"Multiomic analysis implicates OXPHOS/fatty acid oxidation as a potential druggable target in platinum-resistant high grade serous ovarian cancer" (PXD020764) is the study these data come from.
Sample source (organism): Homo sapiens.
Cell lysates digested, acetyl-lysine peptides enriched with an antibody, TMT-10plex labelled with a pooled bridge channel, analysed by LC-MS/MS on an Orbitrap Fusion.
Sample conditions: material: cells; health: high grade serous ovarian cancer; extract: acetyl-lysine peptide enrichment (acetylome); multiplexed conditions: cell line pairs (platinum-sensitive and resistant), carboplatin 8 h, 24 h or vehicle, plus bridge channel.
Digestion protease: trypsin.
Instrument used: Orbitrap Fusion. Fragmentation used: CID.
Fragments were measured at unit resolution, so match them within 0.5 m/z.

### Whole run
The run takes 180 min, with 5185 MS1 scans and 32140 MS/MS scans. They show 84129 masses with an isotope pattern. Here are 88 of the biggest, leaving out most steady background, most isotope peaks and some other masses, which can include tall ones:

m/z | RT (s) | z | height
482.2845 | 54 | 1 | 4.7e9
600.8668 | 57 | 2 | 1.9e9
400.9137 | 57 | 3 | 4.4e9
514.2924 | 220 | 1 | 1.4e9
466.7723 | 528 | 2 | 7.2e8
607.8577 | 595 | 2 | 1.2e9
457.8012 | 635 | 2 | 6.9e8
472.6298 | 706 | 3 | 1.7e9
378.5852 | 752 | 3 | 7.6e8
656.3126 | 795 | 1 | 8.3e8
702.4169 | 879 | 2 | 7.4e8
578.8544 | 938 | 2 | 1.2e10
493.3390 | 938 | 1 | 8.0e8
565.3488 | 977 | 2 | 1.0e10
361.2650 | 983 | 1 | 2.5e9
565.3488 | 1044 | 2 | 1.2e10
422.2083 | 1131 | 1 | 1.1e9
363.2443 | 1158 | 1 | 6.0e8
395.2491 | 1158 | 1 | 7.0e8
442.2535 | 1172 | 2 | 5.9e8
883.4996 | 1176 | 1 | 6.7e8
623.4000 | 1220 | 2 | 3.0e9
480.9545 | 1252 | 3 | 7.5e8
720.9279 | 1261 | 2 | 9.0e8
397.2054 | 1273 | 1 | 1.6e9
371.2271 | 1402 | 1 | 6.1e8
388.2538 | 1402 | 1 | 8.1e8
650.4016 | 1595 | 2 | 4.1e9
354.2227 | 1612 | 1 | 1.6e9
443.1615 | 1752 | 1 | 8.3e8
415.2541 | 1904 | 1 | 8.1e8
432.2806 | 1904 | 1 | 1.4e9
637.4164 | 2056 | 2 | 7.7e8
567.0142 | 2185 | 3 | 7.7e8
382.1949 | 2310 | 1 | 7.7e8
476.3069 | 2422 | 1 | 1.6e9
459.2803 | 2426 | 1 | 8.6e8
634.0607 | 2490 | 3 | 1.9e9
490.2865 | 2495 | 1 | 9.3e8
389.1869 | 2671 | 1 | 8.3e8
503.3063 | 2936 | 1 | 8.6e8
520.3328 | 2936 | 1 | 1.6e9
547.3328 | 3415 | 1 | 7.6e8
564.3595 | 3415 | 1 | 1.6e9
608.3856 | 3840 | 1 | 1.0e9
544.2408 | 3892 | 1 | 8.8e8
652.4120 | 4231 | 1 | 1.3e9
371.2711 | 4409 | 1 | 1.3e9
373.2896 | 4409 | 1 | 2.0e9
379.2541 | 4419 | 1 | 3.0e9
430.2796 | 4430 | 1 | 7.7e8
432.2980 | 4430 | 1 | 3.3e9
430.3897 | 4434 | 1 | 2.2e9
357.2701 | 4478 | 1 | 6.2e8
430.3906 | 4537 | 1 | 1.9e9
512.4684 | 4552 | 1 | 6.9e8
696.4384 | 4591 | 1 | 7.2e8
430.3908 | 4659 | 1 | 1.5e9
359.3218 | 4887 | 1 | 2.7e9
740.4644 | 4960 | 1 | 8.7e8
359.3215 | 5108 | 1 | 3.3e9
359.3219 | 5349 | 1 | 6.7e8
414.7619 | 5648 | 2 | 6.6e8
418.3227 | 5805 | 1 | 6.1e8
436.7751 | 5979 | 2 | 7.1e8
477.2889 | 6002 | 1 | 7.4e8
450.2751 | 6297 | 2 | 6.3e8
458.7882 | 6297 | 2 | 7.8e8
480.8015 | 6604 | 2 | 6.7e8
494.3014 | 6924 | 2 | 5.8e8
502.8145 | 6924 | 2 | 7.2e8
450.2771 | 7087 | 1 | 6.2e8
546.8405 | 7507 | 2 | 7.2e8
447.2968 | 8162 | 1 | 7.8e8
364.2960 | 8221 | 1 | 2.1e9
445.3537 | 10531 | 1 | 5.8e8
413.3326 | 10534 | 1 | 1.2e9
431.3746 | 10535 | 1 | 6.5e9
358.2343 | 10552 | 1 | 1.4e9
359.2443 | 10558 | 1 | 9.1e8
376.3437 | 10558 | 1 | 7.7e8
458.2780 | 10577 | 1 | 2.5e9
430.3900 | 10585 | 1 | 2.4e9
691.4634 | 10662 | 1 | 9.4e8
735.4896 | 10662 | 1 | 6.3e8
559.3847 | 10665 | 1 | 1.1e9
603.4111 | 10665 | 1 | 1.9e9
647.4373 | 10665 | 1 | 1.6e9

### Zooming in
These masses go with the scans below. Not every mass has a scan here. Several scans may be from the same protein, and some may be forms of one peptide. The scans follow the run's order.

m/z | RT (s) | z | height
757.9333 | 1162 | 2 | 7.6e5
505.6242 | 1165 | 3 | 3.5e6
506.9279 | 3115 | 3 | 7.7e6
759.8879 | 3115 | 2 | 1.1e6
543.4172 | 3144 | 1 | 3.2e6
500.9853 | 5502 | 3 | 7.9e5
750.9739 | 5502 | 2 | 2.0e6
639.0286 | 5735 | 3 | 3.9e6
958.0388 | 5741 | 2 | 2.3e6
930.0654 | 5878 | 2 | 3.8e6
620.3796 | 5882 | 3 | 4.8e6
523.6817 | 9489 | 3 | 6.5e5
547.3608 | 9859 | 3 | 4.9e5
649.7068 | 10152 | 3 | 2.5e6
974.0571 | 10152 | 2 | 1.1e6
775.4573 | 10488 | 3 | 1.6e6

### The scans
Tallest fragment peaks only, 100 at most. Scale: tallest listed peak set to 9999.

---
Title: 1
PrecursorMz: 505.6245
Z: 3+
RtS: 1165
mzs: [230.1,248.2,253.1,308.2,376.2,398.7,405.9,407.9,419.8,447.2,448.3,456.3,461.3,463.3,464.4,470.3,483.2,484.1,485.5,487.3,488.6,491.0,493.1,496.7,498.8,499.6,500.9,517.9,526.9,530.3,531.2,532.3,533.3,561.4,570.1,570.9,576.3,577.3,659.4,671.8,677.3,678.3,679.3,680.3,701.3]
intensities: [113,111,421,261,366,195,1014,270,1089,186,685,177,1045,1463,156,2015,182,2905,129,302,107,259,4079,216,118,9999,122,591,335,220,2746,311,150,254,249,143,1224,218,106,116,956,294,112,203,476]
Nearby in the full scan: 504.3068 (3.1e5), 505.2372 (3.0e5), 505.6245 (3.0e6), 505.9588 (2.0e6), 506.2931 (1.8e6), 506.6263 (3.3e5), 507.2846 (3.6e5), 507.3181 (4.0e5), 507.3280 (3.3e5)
Shortlist: {"(tmt)-EGDK(ac)HTLSK(tmt)": "98%"}
From: Protein S100-A6 (S100A6, P06703)
Labelled peaks: 376.2 y1 | 463.3 y2 | 576.3 y3 | 677.3 y4 | 407.9 y5^2 | 493.1 y6^2 | 531.2 b3 | 701.3 b4 | 419.8 b5^2 | 470.3 b6^2 | 526.9 b7^2 | 461.3 b6-H2O^2 | 499.6 p-H2O^3 | 464.4 y2+i | 532.3 b3+i | 577.3 y3+i | 678.3 y4+i

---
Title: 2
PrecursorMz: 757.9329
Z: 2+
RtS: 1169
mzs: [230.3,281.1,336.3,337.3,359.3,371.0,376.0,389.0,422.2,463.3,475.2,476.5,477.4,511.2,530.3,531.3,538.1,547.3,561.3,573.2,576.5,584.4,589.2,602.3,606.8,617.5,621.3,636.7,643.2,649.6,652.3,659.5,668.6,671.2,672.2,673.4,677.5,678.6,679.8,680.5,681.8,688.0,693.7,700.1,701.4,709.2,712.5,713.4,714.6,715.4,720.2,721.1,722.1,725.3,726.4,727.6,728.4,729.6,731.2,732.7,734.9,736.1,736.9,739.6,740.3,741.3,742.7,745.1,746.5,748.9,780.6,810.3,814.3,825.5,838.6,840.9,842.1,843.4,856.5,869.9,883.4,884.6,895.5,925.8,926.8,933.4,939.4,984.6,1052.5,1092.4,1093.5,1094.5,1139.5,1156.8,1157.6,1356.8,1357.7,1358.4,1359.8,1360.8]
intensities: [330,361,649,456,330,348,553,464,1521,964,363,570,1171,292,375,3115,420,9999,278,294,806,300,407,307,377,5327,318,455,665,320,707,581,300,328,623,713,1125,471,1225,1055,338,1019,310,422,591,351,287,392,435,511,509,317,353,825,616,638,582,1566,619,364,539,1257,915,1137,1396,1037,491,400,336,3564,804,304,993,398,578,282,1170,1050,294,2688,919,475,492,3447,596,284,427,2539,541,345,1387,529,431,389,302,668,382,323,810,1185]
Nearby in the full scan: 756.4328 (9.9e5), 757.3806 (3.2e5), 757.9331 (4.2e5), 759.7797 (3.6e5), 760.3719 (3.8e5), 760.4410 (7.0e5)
Same neutral mass as scan 1, in a different charge state and at about the same time. The peaks in common include that scan's b3, b4, y2, y3 and y4.
Shortlist: {"(tmt)-EGDK(ac)HTLSK(tmt)": "99%"}
From: Protein S100-A6 (S100A6, P06703)
Labelled peaks: 463.3 y2 | 576.5 y3 | 677.5 y4 | 984.6 y6 | 531.3 b3 | 701.4 b4 | 939.4 b6 | 1052.5 b7 | 1139.5 b8 | 659.5 y4-H2O | 673.4 a4 | 748.9 p-H2O^2 | 678.6 y4+i

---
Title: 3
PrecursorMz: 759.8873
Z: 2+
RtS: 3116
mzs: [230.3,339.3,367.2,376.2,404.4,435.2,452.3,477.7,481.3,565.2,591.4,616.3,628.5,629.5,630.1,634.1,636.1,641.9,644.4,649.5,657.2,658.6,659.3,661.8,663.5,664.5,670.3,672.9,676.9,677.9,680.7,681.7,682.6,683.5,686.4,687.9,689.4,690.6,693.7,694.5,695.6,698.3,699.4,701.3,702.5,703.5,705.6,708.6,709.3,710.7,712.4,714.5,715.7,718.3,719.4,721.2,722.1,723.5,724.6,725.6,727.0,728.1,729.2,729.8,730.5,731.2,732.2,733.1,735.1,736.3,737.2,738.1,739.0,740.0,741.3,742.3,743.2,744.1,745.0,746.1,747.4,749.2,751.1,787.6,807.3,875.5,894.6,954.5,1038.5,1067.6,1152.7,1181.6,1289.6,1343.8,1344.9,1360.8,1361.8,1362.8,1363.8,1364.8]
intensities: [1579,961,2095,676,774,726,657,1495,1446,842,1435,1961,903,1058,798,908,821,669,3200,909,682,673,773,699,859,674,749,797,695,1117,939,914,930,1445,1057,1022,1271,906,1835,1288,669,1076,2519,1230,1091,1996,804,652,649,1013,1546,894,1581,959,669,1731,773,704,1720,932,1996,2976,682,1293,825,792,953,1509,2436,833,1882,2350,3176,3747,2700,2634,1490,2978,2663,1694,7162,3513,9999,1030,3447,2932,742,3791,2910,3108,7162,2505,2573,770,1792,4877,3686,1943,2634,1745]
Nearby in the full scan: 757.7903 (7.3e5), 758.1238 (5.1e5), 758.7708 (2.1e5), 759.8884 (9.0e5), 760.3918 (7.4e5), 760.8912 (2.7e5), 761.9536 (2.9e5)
Shortlist: {"(tmt)-HNYYFINYR": "99%"}
From: General transcription factor IIE subunit 1 (GTF2E1, P29083)
Labelled peaks: 452.3 y3 | 712.4 y5 | 875.5 y6 | 1038.5 y7 | 1152.7 y8 | 367.2 b1 | 481.3 b2 | 644.4 b3 | 807.3 b4 | 404.4 b4^2 | 954.5 b5 | 1067.6 b6 | 1181.6 b7 | 672.9 b8^2 | 435.2 y3-NH3 | 339.3 a1 | 616.3 a3 | 751.1 p-H2O^2

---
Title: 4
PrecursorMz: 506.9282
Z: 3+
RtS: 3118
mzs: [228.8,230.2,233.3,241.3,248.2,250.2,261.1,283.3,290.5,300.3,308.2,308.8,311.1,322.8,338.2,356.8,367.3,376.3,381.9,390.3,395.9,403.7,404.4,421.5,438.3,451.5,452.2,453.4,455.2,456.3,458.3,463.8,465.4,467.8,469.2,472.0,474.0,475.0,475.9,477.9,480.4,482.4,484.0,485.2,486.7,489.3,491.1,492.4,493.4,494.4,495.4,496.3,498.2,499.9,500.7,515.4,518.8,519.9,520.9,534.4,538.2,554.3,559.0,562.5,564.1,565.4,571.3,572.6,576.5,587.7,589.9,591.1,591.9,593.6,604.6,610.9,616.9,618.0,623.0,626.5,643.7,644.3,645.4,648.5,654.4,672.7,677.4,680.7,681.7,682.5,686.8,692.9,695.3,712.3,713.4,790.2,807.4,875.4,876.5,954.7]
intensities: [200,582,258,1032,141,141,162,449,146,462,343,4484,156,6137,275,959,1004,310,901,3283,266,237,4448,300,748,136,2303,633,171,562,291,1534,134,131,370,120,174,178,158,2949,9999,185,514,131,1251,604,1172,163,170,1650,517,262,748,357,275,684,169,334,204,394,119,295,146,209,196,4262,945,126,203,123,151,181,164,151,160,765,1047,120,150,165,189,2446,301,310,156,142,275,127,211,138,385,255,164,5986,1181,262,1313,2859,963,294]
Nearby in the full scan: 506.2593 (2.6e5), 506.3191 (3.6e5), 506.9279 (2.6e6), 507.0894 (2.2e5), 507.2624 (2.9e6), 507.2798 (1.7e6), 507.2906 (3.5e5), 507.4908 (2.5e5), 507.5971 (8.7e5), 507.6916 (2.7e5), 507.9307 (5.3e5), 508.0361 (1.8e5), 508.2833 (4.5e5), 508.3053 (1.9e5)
Same neutral mass as scan 3, in a different charge state and at about the same time. Recurring here: that scan's b1, b3, b4, b4^2, y3, y5 and y6.
Shortlist: {"(tmt)-HNYYFINYR": "99%"}
From: General transcription factor IIE subunit 1 (GTF2E1, P29083)
Labelled peaks: 338.2 y2 | 452.2 y3 | 565.4 y4 | 283.3 y4^2 | 712.3 y5 | 356.8 y5^2 | 875.4 y6 | 438.3 y6^2 | 519.9 y7^2 | 367.3 b1 | 241.3 b2^2 | 644.3 b3 | 322.8 b3^2 | 807.4 b4 | 404.4 b4^2 | 477.9 b5^2 | 534.4 b6^2 | 453.4 y3+i | 645.4 b3+i | 713.4 y5+i | 876.5 y6+i

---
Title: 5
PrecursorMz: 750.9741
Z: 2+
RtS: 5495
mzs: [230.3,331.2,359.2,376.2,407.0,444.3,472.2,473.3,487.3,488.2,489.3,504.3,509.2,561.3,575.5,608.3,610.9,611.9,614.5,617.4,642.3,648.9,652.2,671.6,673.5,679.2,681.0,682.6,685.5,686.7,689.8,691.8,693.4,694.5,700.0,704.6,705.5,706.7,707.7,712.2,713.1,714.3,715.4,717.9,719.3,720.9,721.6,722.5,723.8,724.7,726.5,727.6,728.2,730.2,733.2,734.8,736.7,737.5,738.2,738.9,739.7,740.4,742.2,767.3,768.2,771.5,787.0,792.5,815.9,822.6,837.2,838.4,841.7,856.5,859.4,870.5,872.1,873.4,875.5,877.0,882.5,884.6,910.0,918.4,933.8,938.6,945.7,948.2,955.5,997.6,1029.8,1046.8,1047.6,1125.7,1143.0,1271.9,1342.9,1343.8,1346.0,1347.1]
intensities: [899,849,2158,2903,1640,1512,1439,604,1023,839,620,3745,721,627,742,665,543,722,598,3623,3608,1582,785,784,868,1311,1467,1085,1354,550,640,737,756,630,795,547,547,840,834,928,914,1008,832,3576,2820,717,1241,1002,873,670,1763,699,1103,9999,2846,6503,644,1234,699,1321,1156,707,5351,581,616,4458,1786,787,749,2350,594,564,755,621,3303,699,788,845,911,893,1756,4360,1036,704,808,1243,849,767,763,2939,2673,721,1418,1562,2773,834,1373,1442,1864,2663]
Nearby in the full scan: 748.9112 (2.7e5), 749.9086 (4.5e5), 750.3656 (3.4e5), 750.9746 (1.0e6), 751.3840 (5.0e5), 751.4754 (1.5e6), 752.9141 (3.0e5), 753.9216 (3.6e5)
Shortlist: {"(tmt)-ELK(ac)ELIQK(tmt)": "95%"}
From: Protein S100-A6 (S100A6, P06703) (or a close relative)
Labelled peaks: 376.2 y1 | 504.3 y2 | 617.4 y3 | 730.2 y4 | 859.4 y5 | 1029.8 y6 | 359.2 b1 | 472.2 b2 | 642.3 b3 | 771.5 b4 | 884.6 b5 | 997.6 b6 | 1125.7 b7 | 487.3 y2-NH3 | 331.2 a1 | 444.3 a2 | 614.5 a3 | 856.5 a5 | 742.2 p-H2O^2 | 473.3 b2+i

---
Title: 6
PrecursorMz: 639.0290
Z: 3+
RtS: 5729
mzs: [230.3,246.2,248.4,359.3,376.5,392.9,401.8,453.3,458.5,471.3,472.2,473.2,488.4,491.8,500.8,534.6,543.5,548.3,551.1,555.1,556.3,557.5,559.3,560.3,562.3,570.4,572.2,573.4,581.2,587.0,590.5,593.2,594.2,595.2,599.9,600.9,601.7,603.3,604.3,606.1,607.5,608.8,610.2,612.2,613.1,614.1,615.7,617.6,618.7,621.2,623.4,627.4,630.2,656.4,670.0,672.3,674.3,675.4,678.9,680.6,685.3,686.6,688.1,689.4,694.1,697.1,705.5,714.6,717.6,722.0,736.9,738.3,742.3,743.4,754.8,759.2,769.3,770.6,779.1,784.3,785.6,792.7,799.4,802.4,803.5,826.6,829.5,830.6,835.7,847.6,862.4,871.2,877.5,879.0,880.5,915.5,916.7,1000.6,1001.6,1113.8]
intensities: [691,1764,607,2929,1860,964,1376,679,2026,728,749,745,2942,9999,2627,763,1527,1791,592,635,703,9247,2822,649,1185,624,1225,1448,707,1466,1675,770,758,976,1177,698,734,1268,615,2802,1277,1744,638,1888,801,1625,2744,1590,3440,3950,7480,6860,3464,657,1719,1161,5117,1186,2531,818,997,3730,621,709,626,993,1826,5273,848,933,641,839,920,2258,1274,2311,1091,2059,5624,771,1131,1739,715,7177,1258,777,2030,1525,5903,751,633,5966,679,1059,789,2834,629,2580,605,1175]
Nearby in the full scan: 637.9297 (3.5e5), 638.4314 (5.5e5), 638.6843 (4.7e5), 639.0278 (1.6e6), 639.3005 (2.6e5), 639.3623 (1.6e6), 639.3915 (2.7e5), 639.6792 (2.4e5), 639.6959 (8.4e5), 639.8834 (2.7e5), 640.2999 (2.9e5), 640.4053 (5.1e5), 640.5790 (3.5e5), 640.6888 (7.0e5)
Shortlist: {"(tmt)-ELTIGSK(ac)LQDAEIAR": "99%"}
From: Protein S100-A6 (S100A6, P06703)
Labelled peaks: 246.2 y2 | 359.3 y3 | 488.4 y4 | 559.3 y5 | 674.3 y6 | 802.4 y7 | 401.8 y7^2 | 915.5 y8 | 458.5 y8^2 | 543.5 y9^2 | 587.0 y10^2 | 615.7 y11^2 | 472.2 b2 | 573.4 b3 | 686.6 b4 | 1000.6 b7 | 500.8 b7^2 | 1113.8 b8 | 557.5 b8^2 | 621.2 b9^2 | 678.9 b10^2 | 714.6 b11^2 | 835.7 b13^2 | 871.2 b14^2 | 471.3 y4-NH3 | 656.4 y6-H2O | 491.8 b7-H2O^2 | 670.0 b10-H2O^2 | 705.5 b11-H2O^2 | 826.6 b13-H2O^2 | 779.1 y14^2 or b12^2 | 560.3 y5+i | 675.4 y6+i | 803.5 y7+i | 916.7 y8+i | 1001.6 b7+i

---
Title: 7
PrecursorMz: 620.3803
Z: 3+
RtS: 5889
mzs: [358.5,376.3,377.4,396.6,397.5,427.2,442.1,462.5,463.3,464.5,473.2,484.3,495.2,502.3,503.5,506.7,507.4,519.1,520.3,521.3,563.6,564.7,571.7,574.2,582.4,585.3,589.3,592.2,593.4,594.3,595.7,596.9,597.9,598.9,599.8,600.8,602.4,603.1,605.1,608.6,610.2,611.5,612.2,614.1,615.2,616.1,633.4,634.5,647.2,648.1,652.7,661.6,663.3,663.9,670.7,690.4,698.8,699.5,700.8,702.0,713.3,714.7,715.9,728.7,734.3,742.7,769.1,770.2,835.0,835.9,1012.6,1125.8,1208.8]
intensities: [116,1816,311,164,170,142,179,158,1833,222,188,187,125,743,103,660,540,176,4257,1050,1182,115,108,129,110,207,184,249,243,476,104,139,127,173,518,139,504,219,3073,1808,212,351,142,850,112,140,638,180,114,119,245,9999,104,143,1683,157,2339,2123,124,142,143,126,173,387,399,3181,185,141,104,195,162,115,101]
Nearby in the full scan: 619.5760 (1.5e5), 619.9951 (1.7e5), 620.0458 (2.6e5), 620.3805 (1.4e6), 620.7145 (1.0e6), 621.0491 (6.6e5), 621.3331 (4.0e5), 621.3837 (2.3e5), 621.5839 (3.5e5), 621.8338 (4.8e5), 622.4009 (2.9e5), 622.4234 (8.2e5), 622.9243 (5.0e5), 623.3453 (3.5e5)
Shortlist: {"(tmt)-ELIQK(ac)ELTIGSK(tmt)": "99%"}
From: Protein S100-A6 (S100A6, P06703)
Labelled peaks: 376.3 y1 | 463.3 y2 | 520.3 y3 | 633.4 y4 | 734.3 y5 | 585.3 b3 | 506.7 b6^2 | 563.6 b7^2 | 614.1 b8^2 | 670.7 b9^2 | 698.8 b10^2 | 742.7 b11^2 | 502.3 y3-H2O | 605.1 b8-H2O^2 | 661.6 b9-H2O^2 | 377.4 y1+i | 464.5 y2+i | 521.3 y3+i | 634.5 y4+i

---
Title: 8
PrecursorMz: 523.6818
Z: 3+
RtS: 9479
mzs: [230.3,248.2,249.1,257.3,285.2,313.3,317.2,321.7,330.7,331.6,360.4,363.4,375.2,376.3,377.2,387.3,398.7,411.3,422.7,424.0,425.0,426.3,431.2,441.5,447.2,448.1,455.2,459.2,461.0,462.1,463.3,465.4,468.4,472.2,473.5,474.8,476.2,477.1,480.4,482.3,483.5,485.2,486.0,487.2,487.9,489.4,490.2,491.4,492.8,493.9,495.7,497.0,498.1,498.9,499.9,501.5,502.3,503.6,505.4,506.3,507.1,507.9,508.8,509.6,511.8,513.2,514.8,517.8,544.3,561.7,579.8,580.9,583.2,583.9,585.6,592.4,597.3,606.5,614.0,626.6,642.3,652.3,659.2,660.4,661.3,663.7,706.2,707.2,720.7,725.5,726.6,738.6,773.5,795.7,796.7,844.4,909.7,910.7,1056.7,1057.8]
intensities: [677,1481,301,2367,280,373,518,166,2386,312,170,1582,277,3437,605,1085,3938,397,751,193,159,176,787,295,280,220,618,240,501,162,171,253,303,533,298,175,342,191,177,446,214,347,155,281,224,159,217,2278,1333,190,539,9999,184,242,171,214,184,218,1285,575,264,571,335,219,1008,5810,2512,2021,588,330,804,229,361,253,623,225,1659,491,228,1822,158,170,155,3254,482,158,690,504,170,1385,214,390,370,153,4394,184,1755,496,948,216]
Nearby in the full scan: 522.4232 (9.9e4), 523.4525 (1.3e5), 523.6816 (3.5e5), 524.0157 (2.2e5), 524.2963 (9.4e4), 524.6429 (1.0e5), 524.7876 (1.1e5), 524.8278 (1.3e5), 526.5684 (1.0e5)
Shortlist: {"(tmt)-IGLLVAIFHK(tmt)": "99%"}
From: Protein S100-A6 (S100A6, P06703)
Labelled peaks: 376.3 y1 | 660.4 y3 | 330.7 y3^2 | 773.5 y4 | 387.3 y4^2 | 614.0 y9^2 | 626.6 b4 | 725.5 b5 | 363.4 b5^2 | 796.7 b6 | 398.7 b6^2 | 909.7 b7 | 597.3 b9^2 | 257.3 y2^2 or b3^2 | 513.2 y2 or b3 | 1056.7 y7 or b8 | 517.8 p-H2O^3 | 377.2 y1+i | 661.3 y3+i | 726.6 b5+i | 910.7 b7+i

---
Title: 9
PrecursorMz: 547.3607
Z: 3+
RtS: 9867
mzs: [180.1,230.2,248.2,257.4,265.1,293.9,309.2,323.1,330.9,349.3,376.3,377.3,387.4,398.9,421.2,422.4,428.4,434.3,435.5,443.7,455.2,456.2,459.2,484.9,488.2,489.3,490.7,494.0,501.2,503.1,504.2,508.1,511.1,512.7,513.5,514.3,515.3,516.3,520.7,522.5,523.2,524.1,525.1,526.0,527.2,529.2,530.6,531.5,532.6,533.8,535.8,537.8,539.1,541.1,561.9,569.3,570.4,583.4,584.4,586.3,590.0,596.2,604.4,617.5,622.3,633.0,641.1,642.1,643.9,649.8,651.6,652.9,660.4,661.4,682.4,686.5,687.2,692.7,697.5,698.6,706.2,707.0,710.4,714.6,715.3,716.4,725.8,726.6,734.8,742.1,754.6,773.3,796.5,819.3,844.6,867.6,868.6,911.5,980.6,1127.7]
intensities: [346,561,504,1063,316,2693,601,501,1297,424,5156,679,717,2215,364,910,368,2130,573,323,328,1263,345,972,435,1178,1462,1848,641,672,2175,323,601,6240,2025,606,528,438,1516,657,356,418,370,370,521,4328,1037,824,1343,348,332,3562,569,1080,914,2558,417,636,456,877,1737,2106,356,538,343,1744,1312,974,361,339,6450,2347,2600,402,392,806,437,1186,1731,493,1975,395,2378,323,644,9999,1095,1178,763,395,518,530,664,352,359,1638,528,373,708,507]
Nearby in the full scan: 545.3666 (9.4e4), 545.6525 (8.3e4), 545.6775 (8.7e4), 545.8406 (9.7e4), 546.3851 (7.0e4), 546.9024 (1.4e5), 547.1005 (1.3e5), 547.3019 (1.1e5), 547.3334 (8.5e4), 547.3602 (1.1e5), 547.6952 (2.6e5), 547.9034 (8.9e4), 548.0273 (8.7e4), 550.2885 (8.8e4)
Compared with scan 8, the neutral mass is about 71.04 Da heavier. The peaks in common include that scan's y1, y3 and y3^2. Shifted by that mass, divided by the ion's charge: scan 8's b4 to 697.5 (b5 here), b5 to 796.5 (b6 here), b5^2 to 398.9 (b6^2 here), b6 to 867.6 (b7 here), b6^2 to 434.3 (b7^2 here).
Shortlist: {"(tmt)-AIGLLVAIFHK(tmt)": "99%"}
From: Protein S100-A6 (S100A6, P06703)
Labelled peaks: 376.3 y1 | 257.4 y2^2 | 660.4 y3 | 330.9 y3^2 | 844.6 y5 | 529.2 y7^2 | 697.5 b5 | 349.3 b5^2 | 796.5 b6 | 398.9 b6^2 | 867.6 b7 | 434.3 b7^2 | 1127.7 b9 | 633.0 b10^2 | 377.3 y1+i | 661.4 y3+i | 698.6 b5+i | 868.6 b7+i

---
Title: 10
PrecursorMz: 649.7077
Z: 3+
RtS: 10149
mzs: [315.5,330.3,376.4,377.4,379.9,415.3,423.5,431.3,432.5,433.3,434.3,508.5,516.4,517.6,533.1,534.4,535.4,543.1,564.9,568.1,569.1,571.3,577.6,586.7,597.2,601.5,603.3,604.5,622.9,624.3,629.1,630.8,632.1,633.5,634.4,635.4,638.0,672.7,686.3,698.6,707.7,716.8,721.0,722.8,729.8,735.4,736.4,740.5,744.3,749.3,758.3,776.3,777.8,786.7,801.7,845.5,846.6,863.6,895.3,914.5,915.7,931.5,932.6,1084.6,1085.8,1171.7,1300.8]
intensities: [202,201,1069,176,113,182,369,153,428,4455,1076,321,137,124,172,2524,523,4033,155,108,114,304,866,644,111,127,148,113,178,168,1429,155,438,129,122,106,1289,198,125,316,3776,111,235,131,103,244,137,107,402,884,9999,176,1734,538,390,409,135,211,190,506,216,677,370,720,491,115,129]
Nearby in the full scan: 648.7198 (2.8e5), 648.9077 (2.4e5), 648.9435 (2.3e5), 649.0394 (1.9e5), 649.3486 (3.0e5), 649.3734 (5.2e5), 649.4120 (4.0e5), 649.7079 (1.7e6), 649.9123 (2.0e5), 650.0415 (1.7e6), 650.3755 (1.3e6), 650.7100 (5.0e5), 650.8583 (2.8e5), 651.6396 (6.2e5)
Shortlist: {"(tmt)-DLLDDLK(ac)SELTGK(tmt)": "99%"}
From: Annexin A5 (ANXA5, P08758)
Labelled peaks: 376.4 y1 | 433.3 y2 | 534.4 y3 | 863.6 y6 | 432.5 y6^2 | 571.3 b3 | 914.5 b6 | 1084.6 b7 | 543.1 b7^2 | 707.7 b10^2 | 758.3 b11^2 | 786.7 b12^2 | 845.5 y6-H2O | 508.5 y7-H2O^2 | 577.6 b8-H2O^2 | 749.3 b11-H2O^2 or b11-NH3^2 | 777.8 b12-H2O^2 or b12-NH3^2 | 377.4 y1+i | 434.3 y2+i | 535.4 y3+i | 846.6 y6-H2O+i | 915.7 b6+i | 1085.8 b7+i

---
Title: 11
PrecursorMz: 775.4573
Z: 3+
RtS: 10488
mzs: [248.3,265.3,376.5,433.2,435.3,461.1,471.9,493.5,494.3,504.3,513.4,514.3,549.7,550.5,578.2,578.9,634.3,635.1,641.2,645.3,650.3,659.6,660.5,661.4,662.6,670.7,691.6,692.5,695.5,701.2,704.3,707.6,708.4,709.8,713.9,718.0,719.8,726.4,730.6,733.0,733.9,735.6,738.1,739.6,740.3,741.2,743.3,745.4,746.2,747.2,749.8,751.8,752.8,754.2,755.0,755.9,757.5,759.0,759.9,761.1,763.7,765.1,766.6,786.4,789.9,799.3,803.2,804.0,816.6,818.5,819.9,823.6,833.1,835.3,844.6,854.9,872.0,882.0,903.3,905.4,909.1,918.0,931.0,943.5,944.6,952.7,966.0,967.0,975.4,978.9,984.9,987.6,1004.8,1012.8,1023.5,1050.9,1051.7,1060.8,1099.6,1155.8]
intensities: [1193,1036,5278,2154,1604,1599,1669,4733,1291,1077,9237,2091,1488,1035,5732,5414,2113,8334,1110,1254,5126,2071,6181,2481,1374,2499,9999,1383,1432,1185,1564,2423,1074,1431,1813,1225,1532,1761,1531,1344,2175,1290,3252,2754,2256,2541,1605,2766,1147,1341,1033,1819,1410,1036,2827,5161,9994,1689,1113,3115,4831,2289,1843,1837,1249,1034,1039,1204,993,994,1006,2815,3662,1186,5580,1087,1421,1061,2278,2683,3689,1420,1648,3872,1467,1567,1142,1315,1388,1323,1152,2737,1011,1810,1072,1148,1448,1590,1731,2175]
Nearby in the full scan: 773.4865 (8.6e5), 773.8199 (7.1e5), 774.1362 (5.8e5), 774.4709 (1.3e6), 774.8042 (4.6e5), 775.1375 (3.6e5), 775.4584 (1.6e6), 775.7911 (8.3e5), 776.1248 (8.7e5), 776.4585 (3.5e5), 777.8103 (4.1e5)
Compared with scan 9, this peptide measures about 684.29 Da heavier. The peaks in common include scan 9's y1, y3 and y5. Shifted by that mass, divided by the ion's charge: scan 9's b5^2 to 691.6 (b11^2 here), b6^2 to 741.2 (b12^2 here).
Shortlist: {"(tmt)-AC(cam)PLDQAIGLLVAIFHK(tmt)": "99%"}
From: Protein S100-A6 (S100A6, P06703)
Labelled peaks: 376.5 y1 | 513.4 y2 | 660.5 y3 | 844.6 y5 | 943.5 y6 | 670.7 y10^2 | 1012.8 y16^2 | 786.4 b5 | 493.5 b7^2 | 578.2 b9^2 | 635.1 b10^2 | 691.6 b11^2 | 741.2 b12^2 | 833.1 b14^2 | 514.3 y2+i | 661.4 y3+i | 944.6 y6+i

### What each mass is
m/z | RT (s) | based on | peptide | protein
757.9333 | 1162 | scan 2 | (tmt)-EGDK(ac)HTLSK(tmt) | S100A6
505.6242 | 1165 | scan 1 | (tmt)-EGDK(ac)HTLSK(tmt) | S100A6
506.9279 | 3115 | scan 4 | (tmt)-HNYYFINYR | GTF2E1
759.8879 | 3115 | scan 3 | (tmt)-HNYYFINYR | GTF2E1
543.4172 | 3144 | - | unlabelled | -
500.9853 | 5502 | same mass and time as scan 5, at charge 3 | (tmt)-ELK(ac)ELIQK(tmt) | S100A6 (or a close relative)
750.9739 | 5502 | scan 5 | (tmt)-ELK(ac)ELIQK(tmt) | S100A6 (or a close relative)
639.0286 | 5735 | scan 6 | (tmt)-ELTIGSK(ac)LQDAEIAR | S100A6
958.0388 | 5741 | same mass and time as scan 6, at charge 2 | (tmt)-ELTIGSK(ac)LQDAEIAR | S100A6
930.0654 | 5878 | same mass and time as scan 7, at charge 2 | (tmt)-ELIQK(ac)ELTIGSK(tmt) | S100A6
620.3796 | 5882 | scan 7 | (tmt)-ELIQK(ac)ELTIGSK(tmt) | S100A6
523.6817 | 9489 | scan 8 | (tmt)-IGLLVAIFHK(tmt) | S100A6
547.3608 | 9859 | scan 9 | (tmt)-AIGLLVAIFHK(tmt) | S100A6
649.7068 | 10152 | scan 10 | (tmt)-DLLDDLK(ac)SELTGK(tmt) | ANXA5
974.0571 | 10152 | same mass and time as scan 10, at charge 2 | (tmt)-DLLDDLK(ac)SELTGK(tmt) | ANXA5
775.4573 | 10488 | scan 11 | (tmt)-AC(cam)PLDQAIGLLVAIFHK(tmt) | S100A6

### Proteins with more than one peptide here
- Scans 1, 2, 5, 6, 7, 8, 9 and 11: 7 peptides of Protein S100-A6 (S100A6, P06703). These scans cover residues 2-18, 23-31 and 33-55 of its 90 residues. 1 of the peptides could also come from a close relative.